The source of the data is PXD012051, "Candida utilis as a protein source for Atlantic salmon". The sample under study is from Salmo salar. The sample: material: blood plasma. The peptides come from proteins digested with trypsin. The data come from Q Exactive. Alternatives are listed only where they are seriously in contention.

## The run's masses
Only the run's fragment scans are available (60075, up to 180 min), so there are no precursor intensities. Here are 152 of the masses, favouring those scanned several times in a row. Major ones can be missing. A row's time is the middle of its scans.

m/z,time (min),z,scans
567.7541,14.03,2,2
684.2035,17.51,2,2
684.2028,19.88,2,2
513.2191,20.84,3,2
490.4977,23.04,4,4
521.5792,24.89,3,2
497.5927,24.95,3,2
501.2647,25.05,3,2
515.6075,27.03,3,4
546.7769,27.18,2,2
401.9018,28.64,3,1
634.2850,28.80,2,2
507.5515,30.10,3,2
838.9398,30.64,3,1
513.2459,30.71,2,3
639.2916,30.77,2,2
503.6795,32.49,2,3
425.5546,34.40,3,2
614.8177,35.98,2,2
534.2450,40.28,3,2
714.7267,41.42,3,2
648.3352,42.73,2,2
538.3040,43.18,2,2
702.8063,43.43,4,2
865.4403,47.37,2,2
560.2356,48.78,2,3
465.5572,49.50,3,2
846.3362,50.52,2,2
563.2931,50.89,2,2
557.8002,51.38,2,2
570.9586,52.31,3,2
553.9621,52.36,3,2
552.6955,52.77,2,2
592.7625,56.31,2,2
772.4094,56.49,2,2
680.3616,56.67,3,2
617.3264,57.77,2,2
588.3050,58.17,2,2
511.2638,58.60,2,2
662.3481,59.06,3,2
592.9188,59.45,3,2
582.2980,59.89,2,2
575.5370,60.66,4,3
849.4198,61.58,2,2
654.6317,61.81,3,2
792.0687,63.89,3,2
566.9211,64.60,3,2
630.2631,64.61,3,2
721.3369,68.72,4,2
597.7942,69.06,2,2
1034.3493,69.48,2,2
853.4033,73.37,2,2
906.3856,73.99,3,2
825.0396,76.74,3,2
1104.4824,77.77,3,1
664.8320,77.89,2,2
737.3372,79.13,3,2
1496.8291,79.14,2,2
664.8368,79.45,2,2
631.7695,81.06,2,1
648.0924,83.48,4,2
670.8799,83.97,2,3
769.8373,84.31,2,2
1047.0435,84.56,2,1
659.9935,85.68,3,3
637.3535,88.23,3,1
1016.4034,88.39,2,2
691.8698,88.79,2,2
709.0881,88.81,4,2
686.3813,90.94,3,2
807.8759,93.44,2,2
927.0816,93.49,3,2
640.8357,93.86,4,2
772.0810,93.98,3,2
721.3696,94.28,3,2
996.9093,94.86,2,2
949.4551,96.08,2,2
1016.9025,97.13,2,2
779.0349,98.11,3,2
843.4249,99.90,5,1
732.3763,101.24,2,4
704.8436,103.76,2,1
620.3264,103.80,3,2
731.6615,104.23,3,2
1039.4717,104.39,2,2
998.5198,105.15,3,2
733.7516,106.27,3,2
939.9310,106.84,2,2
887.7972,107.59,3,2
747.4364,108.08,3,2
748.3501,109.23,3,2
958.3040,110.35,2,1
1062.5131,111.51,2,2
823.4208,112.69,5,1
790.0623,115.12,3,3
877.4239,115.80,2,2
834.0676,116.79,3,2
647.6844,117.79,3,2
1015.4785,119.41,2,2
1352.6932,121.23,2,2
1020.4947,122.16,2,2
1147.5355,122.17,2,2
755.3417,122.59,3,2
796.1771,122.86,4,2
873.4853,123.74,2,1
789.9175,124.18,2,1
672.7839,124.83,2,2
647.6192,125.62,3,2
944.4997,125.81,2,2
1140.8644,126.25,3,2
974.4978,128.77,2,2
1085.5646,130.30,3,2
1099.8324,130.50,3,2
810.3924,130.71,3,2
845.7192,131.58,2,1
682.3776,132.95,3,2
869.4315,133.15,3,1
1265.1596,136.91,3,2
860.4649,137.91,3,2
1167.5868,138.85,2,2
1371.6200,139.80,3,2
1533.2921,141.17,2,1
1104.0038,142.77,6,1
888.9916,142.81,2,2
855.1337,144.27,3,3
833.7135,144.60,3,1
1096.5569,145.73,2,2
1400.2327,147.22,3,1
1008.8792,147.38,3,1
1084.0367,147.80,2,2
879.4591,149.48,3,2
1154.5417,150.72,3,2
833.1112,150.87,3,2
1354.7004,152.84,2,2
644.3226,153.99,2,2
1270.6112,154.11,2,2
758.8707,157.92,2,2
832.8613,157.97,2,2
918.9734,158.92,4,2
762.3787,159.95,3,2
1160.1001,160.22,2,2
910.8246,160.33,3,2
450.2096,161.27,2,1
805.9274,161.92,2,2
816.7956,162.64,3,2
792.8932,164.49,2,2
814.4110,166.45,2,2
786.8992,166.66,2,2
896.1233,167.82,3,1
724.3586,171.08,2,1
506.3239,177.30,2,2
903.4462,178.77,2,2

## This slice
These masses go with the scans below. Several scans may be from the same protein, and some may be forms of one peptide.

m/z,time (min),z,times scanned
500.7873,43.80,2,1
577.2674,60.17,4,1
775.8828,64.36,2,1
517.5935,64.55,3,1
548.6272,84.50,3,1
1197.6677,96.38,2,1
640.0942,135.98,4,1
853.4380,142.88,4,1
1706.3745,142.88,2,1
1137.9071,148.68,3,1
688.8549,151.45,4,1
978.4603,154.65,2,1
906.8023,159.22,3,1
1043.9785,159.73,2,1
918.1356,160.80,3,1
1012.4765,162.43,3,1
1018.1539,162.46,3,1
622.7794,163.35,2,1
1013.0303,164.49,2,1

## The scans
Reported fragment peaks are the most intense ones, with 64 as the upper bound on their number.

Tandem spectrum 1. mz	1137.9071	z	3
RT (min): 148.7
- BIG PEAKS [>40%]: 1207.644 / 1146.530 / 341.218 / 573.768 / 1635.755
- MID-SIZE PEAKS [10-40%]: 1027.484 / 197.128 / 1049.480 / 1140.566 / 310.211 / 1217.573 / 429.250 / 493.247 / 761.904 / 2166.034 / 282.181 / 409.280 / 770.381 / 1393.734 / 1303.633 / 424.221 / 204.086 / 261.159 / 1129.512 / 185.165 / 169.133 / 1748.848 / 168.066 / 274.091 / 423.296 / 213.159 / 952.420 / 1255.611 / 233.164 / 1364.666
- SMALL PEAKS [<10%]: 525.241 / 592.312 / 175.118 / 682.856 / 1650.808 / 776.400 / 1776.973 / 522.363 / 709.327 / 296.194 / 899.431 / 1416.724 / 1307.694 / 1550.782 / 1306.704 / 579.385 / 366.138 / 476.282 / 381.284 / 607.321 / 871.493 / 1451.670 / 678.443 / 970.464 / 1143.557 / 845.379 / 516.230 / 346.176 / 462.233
Shortlist: {"VPVLLGVTN[+0.9840]HEFGWILPSSFAPPGWSEGFNR": "90%"}
Source protein: Carboxylic ester hydrolase (ces3, A0A1S3KM69)
Fragment matches:
ion	m/z
y10	1146.53
y10^2+	573.77
y15	1635.76
b2	197.13
y9	1049.48
int. PVL	310.21
y11	1217.57
y4	493.25
b4	409.28
y10-NH3	1129.51
int. VL-CO	185.17
a2	169.13
y16	1748.85
int. PVLL	423.30
int. VL	213.16
y8	952.42
y9^2+	525.24
y1	175.12
b13^2+	682.86
b16	1776.97
b5	522.36
y6	709.33
b3	296.19
b12	1307.69
b14	1550.78
b6	579.39
a4	381.28
y13	1451.67
b7	678.44
y9-H2O^2+	516.23

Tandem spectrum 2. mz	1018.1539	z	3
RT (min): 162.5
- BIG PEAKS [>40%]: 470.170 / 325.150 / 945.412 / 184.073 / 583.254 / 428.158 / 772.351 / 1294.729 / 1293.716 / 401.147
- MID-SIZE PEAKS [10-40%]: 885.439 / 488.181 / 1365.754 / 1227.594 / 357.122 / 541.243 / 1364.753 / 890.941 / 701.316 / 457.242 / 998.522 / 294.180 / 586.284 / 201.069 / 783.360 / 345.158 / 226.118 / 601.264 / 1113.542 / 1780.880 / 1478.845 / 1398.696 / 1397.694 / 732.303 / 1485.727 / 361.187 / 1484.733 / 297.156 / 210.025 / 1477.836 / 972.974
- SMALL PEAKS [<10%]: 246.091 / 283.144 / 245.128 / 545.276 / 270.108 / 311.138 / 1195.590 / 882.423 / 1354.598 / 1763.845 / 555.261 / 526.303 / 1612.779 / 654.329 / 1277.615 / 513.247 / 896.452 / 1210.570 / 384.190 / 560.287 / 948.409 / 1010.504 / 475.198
Shortlist: {"QSAMSIMNVFYPAGASGLNDLIADEYFK": "90%"}
Source protein: Carboxylic ester hydrolase (ces3, A0A1S3KM69)
Fragment matches:
ion	m/z
b9-NH3	945.41
y6	772.35
b4-NH3	401.15
y7	885.44
b5-NH3	488.18
y10	1227.59
y17^2+	890.94
y5	701.32
y3	457.24
y8	998.52
y2	294.18
y4	586.28
int. MNV	345.16
int. PAG	226.12
b6-NH3	601.26
y9	1113.54
y17	1780.88
y12 iso1	1398.70
y12	1397.69
b7-NH3	732.30
y13 iso1	1485.73
int. NVF	361.19
y13	1484.73
int. PAGA	297.16
b3-NH3	270.11
y17-NH3^2+	882.42
y17-NH3	1763.85
y15	1612.78
y10-NH3	1210.57
int. PAGAS	384.19

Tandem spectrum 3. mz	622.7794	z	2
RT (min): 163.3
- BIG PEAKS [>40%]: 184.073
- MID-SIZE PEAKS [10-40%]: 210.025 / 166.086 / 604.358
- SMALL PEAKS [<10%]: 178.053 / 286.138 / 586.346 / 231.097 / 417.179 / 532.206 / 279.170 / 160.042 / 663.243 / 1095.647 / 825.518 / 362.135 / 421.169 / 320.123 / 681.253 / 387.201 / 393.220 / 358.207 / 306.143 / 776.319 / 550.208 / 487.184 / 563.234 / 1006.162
Shortlist: {"DGFTEMLGDLF": "90%"}
Source protein: Carboxylic ester hydrolase (ces3, A0A1S3KM69)
Fragment matches:
ion	m/z
y1	166.09
b5-H2O	532.21
y2	279.17
b6-H2O	663.24
b4	421.17
b3	320.12
b6	681.25
b7-H2O	776.32
b5	550.21

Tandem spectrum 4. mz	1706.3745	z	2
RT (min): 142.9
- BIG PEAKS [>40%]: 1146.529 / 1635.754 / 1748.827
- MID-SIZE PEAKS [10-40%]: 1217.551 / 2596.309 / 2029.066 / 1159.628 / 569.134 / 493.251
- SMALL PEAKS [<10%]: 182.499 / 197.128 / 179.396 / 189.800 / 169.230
Shortlist: {"VPVLLGVTNHEFGWILPSSFAPPGWSEGFNR as its M+1 isotope": "60%"}
Source protein: Carboxylic ester hydrolase (ces3, A0A1S3KM69), if the peptide is right
Fragment matches:
ion	m/z
y10	1146.53
y15	1635.75
y16	1748.83
y11	1217.55
b19-H2O	2029.07
b11	1159.63
y4	493.25
b2	197.13

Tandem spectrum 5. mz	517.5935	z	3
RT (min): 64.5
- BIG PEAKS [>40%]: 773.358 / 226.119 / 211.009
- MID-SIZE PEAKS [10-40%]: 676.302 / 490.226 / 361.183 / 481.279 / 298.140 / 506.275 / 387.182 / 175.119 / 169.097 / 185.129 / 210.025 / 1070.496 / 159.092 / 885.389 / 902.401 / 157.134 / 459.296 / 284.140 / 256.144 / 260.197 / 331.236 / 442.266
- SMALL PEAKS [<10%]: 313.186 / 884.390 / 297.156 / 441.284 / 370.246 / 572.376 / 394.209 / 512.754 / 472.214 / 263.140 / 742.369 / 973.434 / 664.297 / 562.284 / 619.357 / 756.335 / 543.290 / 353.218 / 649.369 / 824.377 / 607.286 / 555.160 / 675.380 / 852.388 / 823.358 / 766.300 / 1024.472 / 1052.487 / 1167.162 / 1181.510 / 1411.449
Shortlist: {"LAAPQPAEPWEGER": "99%"}
Source protein: Carboxylic ester hydrolase (ces3, A0A1S3KM69)
Fragment matches:
ion	m/z
y6	773.36
int. PQ	226.12
y5	676.30
y4	490.23
y3	361.18
b5	481.28
int. PAE	298.14
y6^2+	387.18
y1	175.12
int. AP	169.10
b2	185.13
y9	1070.50
W immonium	159.09
y7	902.40
a2	157.13
int. PW	284.14
int. PW-CO	256.14
y7-H2O	884.39
int. APQ	297.16
int. APQP	394.21
y4-H2O	472.21
y8	973.43
y6-NH3	756.34
b4	353.22
b7	649.37
y9-H2O	1052.49

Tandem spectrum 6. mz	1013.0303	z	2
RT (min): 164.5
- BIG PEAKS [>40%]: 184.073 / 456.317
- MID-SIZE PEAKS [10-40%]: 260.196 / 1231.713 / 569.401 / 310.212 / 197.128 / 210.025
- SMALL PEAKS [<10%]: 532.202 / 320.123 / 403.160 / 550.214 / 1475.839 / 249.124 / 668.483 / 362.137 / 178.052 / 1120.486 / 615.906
Shortlist: {"DGFTEMLGDLFMVLPVIK": "90%"}
Source protein: Carboxylic ester hydrolase (ces3, A0A1S3KM69)
Fragment matches:
ion	m/z
y4	456.32
y2	260.20
y11	1231.71
y5	569.40
int. VLP	310.21
int. PV	197.13
b5-H2O	532.20
b3	320.12
b4-H2O	403.16
b5	550.21
y13	1475.84
int. FT	249.12
int. TEM	362.14

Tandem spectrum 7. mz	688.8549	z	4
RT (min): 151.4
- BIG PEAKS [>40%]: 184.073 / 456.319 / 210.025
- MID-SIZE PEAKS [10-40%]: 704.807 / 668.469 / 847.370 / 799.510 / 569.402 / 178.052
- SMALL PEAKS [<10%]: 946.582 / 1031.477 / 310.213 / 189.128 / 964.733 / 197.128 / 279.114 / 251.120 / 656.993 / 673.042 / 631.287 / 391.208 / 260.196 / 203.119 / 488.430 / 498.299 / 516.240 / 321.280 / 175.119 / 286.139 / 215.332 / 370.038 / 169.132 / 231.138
Against scan 6, this peptide measures about 727.34 Da heavier. The peaks in common include scan 6's y2, y4 and y5.
Shortlist: {"TPEDIRDGFTEM[+15.9949]LGDLFMVLPVIK": "90%"}
Source protein: Carboxylic ester hydrolase (ces3, A0A1S3KM69)
Fragment matches:
ion	m/z
y4	456.32
b12^2+	704.81
y6	668.47
b15^2+	847.37
y7	799.51
y5	569.40
y8	946.58
b9	1031.48
int. VLP	310.21
int. PV	197.13
int. FM	279.11
int. FM-CO	251.12
b11^2+	631.29
y2	260.20
b9^2+	516.24
int. LGD	286.14
int. PV-CO	169.13

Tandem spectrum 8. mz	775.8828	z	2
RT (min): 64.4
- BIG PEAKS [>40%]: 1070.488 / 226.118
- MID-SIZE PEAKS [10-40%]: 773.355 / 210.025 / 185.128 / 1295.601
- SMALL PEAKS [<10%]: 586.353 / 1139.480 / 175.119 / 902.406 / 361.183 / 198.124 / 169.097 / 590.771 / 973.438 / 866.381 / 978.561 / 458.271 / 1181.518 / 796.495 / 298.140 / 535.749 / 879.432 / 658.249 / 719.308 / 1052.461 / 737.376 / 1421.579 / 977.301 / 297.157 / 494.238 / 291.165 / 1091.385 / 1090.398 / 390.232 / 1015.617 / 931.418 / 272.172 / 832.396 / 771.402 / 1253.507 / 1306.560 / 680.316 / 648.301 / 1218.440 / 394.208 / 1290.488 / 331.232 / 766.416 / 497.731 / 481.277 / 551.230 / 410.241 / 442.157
The same neutral mass as scan 5, at another charge and at about the same time. The peaks in common include that scan's b2, b5, y1, y3, y6, y7, y8 and y9.
Shortlist: {"LAAPQPAEPWEGER": "99%"}
Source protein: Carboxylic ester hydrolase (ces3, A0A1S3KM69)
Fragment matches:
ion	m/z
y9	1070.49
int. PQ	226.12
y6	773.36
b2	185.13
y11	1295.60
y1	175.12
y7	902.41
y3	361.18
int. PQ-CO	198.12
int. AP	169.10
y10-H2O^2+	590.77
y8	973.44
y10-NH3	1181.52
int. PAE	298.14
y9^2+	535.75
int. APQ	297.16
y11^2+	648.30
int. APQP	394.21
b5	481.28

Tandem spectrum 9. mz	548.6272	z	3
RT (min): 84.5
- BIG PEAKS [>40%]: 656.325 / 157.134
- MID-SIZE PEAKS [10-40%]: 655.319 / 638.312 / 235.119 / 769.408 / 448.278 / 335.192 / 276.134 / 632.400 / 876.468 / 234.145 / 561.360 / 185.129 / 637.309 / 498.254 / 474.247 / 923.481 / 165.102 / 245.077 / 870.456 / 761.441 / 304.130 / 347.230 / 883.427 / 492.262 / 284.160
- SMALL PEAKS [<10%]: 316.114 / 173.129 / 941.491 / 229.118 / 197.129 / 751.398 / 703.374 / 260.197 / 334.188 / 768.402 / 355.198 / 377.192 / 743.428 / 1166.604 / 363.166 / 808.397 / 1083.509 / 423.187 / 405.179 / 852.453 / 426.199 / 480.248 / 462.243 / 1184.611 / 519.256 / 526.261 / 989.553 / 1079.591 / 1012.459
Shortlist: {"AIFQSGVATLGTYTSK": "99%"}
Source protein: Carboxylic ester hydrolase (ces3, A0A1S3KM69)
Fragment matches:
ion	m/z
y6	656.33
a2	157.13
y6-H2O	638.31
y7	769.41
y3	335.19
int. FQ	276.13
y2	234.15
b2	185.13
y4	498.25
y9-H2O	923.48
y8	870.46
y9	941.49
y7-H2O	751.40
b7	703.37
y12-H2O	1166.60
int. FQS	363.17
int. GTYT	423.19
y8-H2O	852.45
y4-H2O	480.25
y9-H2O^2+	462.24
y12	1184.61
Probable co-eluting peptide: PHVGTYLDEAITSIK, charge 3, m/z 548.63; its peaks: b2 235.12, y2 260.20, b3 334.19, y3 347.23, y4 448.28, y5 561.36, y6 632.40, b6 655.32, y7 761.44, b7 768.40, y8 876.47, b8 883.43, y9 989.55, b10 1083.51

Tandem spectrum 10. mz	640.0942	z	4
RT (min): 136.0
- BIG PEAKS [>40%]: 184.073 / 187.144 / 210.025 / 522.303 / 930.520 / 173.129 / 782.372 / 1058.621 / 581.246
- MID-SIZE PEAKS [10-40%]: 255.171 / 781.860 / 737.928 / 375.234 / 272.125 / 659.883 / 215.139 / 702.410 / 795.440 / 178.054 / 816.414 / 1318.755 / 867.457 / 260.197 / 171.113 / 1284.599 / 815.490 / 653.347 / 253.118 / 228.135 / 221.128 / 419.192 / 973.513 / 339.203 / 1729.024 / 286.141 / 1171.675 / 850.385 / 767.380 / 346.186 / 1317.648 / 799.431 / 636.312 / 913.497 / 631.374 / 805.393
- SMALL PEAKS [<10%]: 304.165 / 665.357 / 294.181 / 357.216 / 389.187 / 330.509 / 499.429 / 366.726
Shortlist: {"MKTFMGATVDGVFLKDLAEELLK as its M+1 isotope": "99%"}
Source protein: Carboxylic ester hydrolase (ces3, A0A1S3KM69)
Fragment matches:
ion	m/z
y3^2+	187.14
y8	930.52
y9	1058.62
y13^2+	737.93
int. VDG	272.13
y11^2+	659.88
y6	702.41
y14^2+	795.44
y11	1318.76
y2	260.20
y7	815.49
int. DGVF	419.19
y10	1171.68
b8-H2O	850.39
y8-NH3	913.50
y5	631.37
int. GVF	304.17
int. LKD	357.22

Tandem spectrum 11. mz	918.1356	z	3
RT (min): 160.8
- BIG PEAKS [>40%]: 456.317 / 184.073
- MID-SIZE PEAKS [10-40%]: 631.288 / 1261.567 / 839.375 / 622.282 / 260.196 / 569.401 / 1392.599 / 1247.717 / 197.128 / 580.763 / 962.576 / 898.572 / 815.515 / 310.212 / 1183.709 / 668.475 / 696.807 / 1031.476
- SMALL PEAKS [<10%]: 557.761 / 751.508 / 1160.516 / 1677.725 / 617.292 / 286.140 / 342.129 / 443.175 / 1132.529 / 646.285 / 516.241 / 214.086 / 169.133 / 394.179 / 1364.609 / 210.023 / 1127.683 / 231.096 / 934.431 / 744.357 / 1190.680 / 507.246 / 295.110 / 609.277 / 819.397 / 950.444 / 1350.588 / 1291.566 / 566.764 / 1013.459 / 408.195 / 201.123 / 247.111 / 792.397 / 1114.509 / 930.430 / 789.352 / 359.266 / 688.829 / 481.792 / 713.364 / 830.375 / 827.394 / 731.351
Same neutral mass as scan 7, in a different charge state, but 9 min later. A modification may sit on another residue here, which would move the fragments between the two sites. Recurring here: that scan's b9, b9^2+, b11^2+, y2, y4, y5 and y6.
Shortlist: {"TPEDIRDGFTEMLGDLFM[+15.9949]VLPVIK": "99%"}
Source protein: Carboxylic ester hydrolase (ces3, A0A1S3KM69)
Fragment matches:
ion	m/z
y4	456.32
b11^2+	631.29
b11	1261.57
b15^2+	839.38
b11-H2O^2+	622.28
y2	260.20
y5	569.40
b12	1392.60
y11	1247.72
int. PV	197.13
y8	962.58
y8-CH4SO	898.57
y7	815.52
int. VLP	310.21
y11-CH4SO	1183.71
y6	668.48
b12^2+	696.81
b9	1031.48
b10-H2O^2+	557.76
y7-CH4SO	751.51
b15	1677.73
int. LGD	286.14
int. PED	342.13
b4	443.18
b10	1132.53
b9^2+	516.24
int. PV-CO	169.13
int. FM[+15.9949]V	394.18
a12	1364.61
int. TE	231.10
b13-H2O^2+	744.36
y10	1190.68
b9-H2O^2+	507.25
int. FM[+15.9949]	295.11
b10^2+	566.76
b9-H2O	1013.46
int. LFM[+15.9949]	408.20
int. M[+15.9949]V	247.11
b10-H2O	1114.51
y3	359.27
y8^2+	481.79
b15-H2O^2+	830.38
b7	827.39

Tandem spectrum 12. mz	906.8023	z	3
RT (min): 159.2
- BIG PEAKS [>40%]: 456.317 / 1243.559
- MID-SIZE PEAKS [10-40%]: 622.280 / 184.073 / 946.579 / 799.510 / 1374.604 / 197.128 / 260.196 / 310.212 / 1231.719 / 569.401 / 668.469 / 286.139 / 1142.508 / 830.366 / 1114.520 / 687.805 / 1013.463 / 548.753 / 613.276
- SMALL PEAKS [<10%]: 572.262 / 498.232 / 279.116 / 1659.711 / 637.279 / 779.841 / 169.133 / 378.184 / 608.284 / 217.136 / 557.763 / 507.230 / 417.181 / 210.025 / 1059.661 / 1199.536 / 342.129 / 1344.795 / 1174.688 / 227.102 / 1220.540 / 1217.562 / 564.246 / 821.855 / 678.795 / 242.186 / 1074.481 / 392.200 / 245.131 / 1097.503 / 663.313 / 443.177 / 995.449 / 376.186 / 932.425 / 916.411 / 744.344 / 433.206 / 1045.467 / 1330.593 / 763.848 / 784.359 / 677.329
Against scan 11, the neutral mass is about 34.00 Da lighter. Recurring here: that scan's b4, y2, y4, y5 and y6.
Shortlist: {"TPEDIRD[-18.0106]GFTEMLGDLFMVLPVIK": "70%", "TPED[-18.0106]IRDGFTEMLGDLFMVLPVIK": "5%"}
Localization is not certain.
Source protein: Carboxylic ester hydrolase (ces3, A0A1S3KM69), if the peptide is right
Fragment matches (first sequence):
ion	m/z
y4	456.32
b11	1243.56
b11^2+	622.28
y8	946.58
y7	799.51
b12	1374.60
int. PV	197.13
y2	260.20
int. VLP	310.21
y11	1231.72
y5	569.40
y6	668.47
int. LGD	286.14
b15^2+	830.37
b10	1114.52
b12^2+	687.81
b9	1013.46
b10-H2O^2+	548.75
b11-H2O^2+	613.28
b9-H2O^2+	498.23
int. FM	279.12
b15	1659.71
int. PV-CO	169.13
int. FMV	378.18
int. ML-CO	217.14
b10^2+	557.76
int. DLFM	507.23
int. MLGD	417.18
y9	1059.66
int. PED	342.13
y12	1344.80
y10	1174.69
int. PE	227.10
b15-NH3^2+	821.86
b12-H2O^2+	678.80
y2-H2O	242.19
int. LFM	392.20
int. ML	245.13
b4	443.18
b9-H2O	995.45
int. DLF	376.19
b13^2+	744.34
int. GDLF	433.21
b14-H2O^2+	763.85

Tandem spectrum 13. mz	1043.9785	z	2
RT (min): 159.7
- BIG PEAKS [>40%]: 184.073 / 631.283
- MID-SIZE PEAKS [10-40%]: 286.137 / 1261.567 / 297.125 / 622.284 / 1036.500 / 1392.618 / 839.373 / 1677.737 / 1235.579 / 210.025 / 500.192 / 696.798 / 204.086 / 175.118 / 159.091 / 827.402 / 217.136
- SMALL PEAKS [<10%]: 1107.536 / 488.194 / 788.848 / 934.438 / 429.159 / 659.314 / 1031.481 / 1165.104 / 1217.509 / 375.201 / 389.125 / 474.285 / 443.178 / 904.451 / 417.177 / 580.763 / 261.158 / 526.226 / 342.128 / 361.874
Against scan 11, the neutral mass is about 665.44 Da lighter. Recurring here: that scan's b7, b9, b11, b11^2+, b12, b12^2+, b15 and b15^2+. Moved by the same mass: that scan's y8 to 297.13 (y2 here).
Shortlist: {"TPEDIRDGFTEMLGDLFM": "90%"}
Source protein: Carboxylic ester hydrolase (ces3, A0A1S3KM69)
Fragment matches:
ion	m/z
b11^2+	631.28
int. LGD	286.14
b11	1261.57
y2	297.13
b11-H2O^2+	622.28
b12	1392.62
b15^2+	839.37
b15	1677.74
b12^2+	696.80
b7	827.40
b9	1031.48
b4	443.18
int. MLGD	417.18
int. PED	342.13

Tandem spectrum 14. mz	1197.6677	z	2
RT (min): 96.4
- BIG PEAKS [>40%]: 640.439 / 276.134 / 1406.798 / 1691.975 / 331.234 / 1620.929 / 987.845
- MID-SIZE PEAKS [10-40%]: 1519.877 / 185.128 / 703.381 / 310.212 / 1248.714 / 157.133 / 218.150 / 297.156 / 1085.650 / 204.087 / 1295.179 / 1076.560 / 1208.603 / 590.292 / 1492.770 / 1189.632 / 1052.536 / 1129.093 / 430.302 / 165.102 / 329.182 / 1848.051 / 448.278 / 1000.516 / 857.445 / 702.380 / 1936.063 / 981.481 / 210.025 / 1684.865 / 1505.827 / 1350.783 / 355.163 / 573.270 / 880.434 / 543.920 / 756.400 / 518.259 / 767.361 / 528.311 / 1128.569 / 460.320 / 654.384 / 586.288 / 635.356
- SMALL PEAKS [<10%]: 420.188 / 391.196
Compared with scan 9, the neutral mass is about 750.46 Da heavier. The peaks in common include that scan's b2 and b7. Moved by the same mass: scan 9's y3 to 1085.65 (y10 here), y4 to 1248.71 (y11 here), y6 to 1406.80 (y13 here), y7 to 1519.88 (y14 here), y8 to 1620.93 (y15 here).
Shortlist: {"AIFQSGVATLGTYTSKEPLVIAK": "99%"}
Source protein: Carboxylic ester hydrolase (ces3, A0A1S3KM69)
Fragment matches:
ion	m/z
y6	640.44
int. FQ	276.13
y13	1406.80
y16	1691.98
y3	331.23
y15	1620.93
y14	1519.88
b2	185.13
b7	703.38
int. PLV	310.21
y11	1248.71
a2	157.13
y2	218.15
y10	1085.65
y4	430.30
int. GVAT	329.18
y18	1848.05
b9-H2O	857.45
b8-H2O	756.40
int. FQSG	420.19

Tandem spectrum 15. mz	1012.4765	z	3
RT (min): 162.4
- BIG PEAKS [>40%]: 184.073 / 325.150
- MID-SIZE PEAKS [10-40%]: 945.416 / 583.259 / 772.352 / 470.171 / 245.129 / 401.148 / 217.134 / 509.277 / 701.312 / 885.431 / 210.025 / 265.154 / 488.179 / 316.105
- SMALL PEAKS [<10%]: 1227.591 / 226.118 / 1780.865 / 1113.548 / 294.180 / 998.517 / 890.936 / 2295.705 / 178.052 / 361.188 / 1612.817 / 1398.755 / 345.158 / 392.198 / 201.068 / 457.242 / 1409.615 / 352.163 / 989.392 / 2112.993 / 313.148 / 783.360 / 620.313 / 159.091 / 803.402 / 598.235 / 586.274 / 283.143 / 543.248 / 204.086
Against scan 2, the neutral mass is about 17.03 Da lighter. The peaks in common include that scan's y5, y6, y7, y8, y9, y10, y17 and y17^2+.
Shortlist: {"[-17.0265]-QSAMSIMNVFYPAGASGLNDLIADEYFK": "90%"}
Source protein: Carboxylic ester hydrolase (ces3, A0A1S3KM69)
Fragment matches:
ion	m/z
b9	945.42
b6-H2O	583.26
y6	772.35
b5-H2O	470.17
b4	401.15
y5	701.31
y7	885.43
b5	488.18
y10	1227.59
int. PAG	226.12
y17	1780.87
y9	1113.55
y2	294.18
y8	998.52
y17^2+	890.94
int. NVF	361.19
int. MNV	345.16
y3	457.24

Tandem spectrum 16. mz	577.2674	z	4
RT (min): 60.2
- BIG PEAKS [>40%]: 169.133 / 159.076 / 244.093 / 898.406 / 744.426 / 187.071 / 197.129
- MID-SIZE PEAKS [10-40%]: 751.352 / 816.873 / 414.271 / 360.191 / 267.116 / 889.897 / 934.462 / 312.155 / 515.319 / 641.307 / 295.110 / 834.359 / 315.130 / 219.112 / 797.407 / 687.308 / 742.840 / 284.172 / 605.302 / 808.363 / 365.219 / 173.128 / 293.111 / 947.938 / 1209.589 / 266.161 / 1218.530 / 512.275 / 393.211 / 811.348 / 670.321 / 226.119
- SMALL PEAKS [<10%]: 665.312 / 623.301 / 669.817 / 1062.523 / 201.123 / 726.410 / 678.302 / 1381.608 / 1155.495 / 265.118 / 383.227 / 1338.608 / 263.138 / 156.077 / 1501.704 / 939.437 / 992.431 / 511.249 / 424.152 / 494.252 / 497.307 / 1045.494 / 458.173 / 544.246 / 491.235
Shortlist: {"DAGAPVYMYEFQHRPEMHK": "99%"}
Source protein: Carboxylic ester hydrolase (ces3, A0A1S3KM69)
Fragment matches:
ion	m/z
int. PV-CO	169.13
a2	159.08
b3	244.09
y13^2+	898.41
b2	187.07
int. PV	197.13
y11^2+	751.35
y12^2+	816.87
int. PVY	360.19
int. YM-CO	267.12
y13-NH3^2+	889.90
y7	934.46
y7^3+	312.16
y5	641.31
int. YM	295.11
b4	315.13
y6	797.41
y11-NH3^2+	742.84
y2	284.17
y9^2+	605.30
y12-NH3^2+	808.36
int. YE	293.11
y14^2+	947.94
y9	1209.59
y2-H2O	266.16
y10^2+ iso1	670.32
int. GAP	226.12
y5-H2O	623.30
y10^2+	669.82
y8	1062.52
int. YE-CO	265.12
int. VY	263.14
y11	1501.70
y14-NH3^2+	939.44
b6	511.25
int. MYE	424.15
y8-NH3	1045.49
int. YMY	458.17
int. PVYM	491.24

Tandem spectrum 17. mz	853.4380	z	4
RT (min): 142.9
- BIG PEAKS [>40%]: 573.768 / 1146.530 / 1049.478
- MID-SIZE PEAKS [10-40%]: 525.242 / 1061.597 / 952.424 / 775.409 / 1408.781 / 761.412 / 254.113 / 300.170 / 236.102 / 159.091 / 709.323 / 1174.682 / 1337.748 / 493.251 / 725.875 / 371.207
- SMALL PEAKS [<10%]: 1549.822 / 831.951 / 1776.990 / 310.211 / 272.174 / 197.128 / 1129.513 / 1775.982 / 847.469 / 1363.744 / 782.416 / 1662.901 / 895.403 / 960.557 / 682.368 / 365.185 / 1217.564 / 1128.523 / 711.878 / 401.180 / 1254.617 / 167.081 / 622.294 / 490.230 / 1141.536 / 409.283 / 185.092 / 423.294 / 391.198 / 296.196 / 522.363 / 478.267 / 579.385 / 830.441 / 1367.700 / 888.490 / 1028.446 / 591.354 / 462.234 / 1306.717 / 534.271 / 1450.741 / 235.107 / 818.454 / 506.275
Compared with scan 1, the neutral mass is about 0.98 Da lighter. The peaks in common include that scan's y4, y6, y8, y9, y9^2+, y10, y10^2+ and y11. Shifted by that mass, divided by the ion's charge: that scan's b12 to 1306.72, b13^2+ to 682.37, b14 to 1549.82, b16 to 1775.98.
Shortlist: {"VPVLLGVTNHEFGWILPSSFAPPGWSEGFNR": "99%"}
Source protein: Carboxylic ester hydrolase (ces3, A0A1S3KM69)
Fragment matches:
ion	m/z
y10^2+	573.77
y10	1146.53
y9	1049.48
y9^2+	525.24
y8	952.42
b14^2+	775.41
int. WI	300.17
W immonium	159.09
y6	709.32
y4	493.25
b14	1549.82
b15^2+	831.95
b16 iso1	1776.99
int. PVL	310.21
int. WI-CO	272.17
b2	197.13
y10-NH3	1129.51
b16	1775.98
b13	1363.74
b15	1662.90
y7	895.40
b13^2+	682.37
y11	1217.56
y10-H2O	1128.52
int. PS-H2O	167.08
y5	622.29
int. PSSFA	490.23
b4	409.28
int. PS	185.09
int. PVLL	423.29
b3	296.20
b5	522.36
b6	579.39
b16^2+	888.49
b12	1306.72
b27-H2O^2+	1450.74
int. SF	235.11

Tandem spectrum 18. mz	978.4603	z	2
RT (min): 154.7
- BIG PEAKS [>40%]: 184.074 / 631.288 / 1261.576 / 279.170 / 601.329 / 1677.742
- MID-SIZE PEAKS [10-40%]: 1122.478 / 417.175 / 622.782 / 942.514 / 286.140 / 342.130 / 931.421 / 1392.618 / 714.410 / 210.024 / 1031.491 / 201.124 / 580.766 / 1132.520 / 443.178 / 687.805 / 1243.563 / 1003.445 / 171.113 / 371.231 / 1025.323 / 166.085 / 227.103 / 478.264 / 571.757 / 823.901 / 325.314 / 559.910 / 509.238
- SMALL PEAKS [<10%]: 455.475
Relative to scan 13, the neutral mass is about 131.04 Da lighter. Shared peaks include scan 13's b4, b9, b11, b11^2+, b12 and b15. Moved by the same mass: that scan's y2 to 166.09 (y1 here).
Shortlist: {"TPEDIRDGFTEMLGDLF": "90%"}
Source protein: Carboxylic ester hydrolase (ces3, A0A1S3KM69)
Fragment matches:
ion	m/z
b11^2+	631.29
b11	1261.58
y2	279.17
b15	1677.74
b11-NH3^2+	622.78
int. LGD	286.14
int. PED	342.13
b12	1392.62
b9	1031.49
b10	1132.52
b4	443.18
b12-H2O^2+	687.81
b11-H2O	1243.56
a2	171.11
y1	166.09
int. PE	227.10

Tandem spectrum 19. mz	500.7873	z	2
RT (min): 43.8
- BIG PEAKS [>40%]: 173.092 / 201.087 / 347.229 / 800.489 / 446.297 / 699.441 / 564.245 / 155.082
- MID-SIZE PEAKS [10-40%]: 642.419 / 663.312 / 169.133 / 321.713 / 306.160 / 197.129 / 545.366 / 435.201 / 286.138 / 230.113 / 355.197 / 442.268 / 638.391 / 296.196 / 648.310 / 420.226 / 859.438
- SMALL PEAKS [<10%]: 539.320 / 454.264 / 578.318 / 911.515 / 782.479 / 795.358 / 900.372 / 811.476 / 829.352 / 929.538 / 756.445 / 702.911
Shortlist: {"AETGPVVSLK": "99%"}
Source protein: Carboxylic ester hydrolase (ces3, A0A1S3KM69)
Fragment matches:
ion	m/z
a2	173.09
b2	201.09
y3	347.23
y8	800.49
y4	446.30
y7	699.44
int. GP	155.08
y6	642.42
int. PV-CO	169.13
y6^2+	321.71
int. PV	197.13
y5	545.37
int. TGPV	355.20
int. PVV	296.20
y9-H2O	911.52
y8-H2O	782.48
y9	929.54

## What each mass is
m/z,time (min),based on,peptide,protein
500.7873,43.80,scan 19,AETGPVVSLK,ces3
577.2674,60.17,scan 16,DAGAPVYMYEFQHRPEMHK,ces3
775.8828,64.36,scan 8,LAAPQPAEPWEGER,ces3
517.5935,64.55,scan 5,LAAPQPAEPWEGER,ces3
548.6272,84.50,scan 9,AIFQSGVATLGTYTSK,ces3
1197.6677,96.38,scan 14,AIFQSGVATLGTYTSKEPLVIAK,ces3
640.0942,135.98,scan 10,MKTFMGATVDGVFLKDLAEELLK as its M+1 isotope,ces3
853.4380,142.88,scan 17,VPVLLGVTNHEFGWILPSSFAPPGWSEGFNR,ces3
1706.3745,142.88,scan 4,VPVLLGVTNHEFGWILPSSFAPPGWSEGFNR as its M+1 isotope (uncertain),"ces3, if the peptide is right"
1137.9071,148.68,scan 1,VPVLLGVTN[+0.9840]HEFGWILPSSFAPPGWSEGFNR,ces3
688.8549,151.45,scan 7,TPEDIRDGFTEM[+15.9949]LGDLFMVLPVIK,ces3
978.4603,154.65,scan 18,TPEDIRDGFTEMLGDLF,ces3
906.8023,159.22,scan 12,TPEDIRD[-18.0106]GFTEMLGDLFMVLPVIK (uncertain),"ces3, if the peptide is right"
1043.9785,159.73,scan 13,TPEDIRDGFTEMLGDLFM,ces3
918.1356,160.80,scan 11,TPEDIRDGFTEMLGDLFM[+15.9949]VLPVIK,ces3
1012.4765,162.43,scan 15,[-17.0265]-QSAMSIMNVFYPAGASGLNDLIADEYFK,ces3
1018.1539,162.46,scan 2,QSAMSIMNVFYPAGASGLNDLIADEYFK,ces3
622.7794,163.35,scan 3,DGFTEMLGDLF,ces3
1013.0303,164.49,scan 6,DGFTEMLGDLFMVLPVIK,ces3

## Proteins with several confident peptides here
- Scans 1, 2, 3, 5, 6, 7, 8, 9, 10, 11, 13, 14, 15, 16, 17, 18 and 19: 13 peptides of Carboxylic ester hydrolase (ces3, A0A1S3KM69). These scans cover residues 37-46, 82-95, 258-280, 315-337, 344-402, 406-429 and 436-454 of its 569 residues. Scans 4 and 12 may belong here too.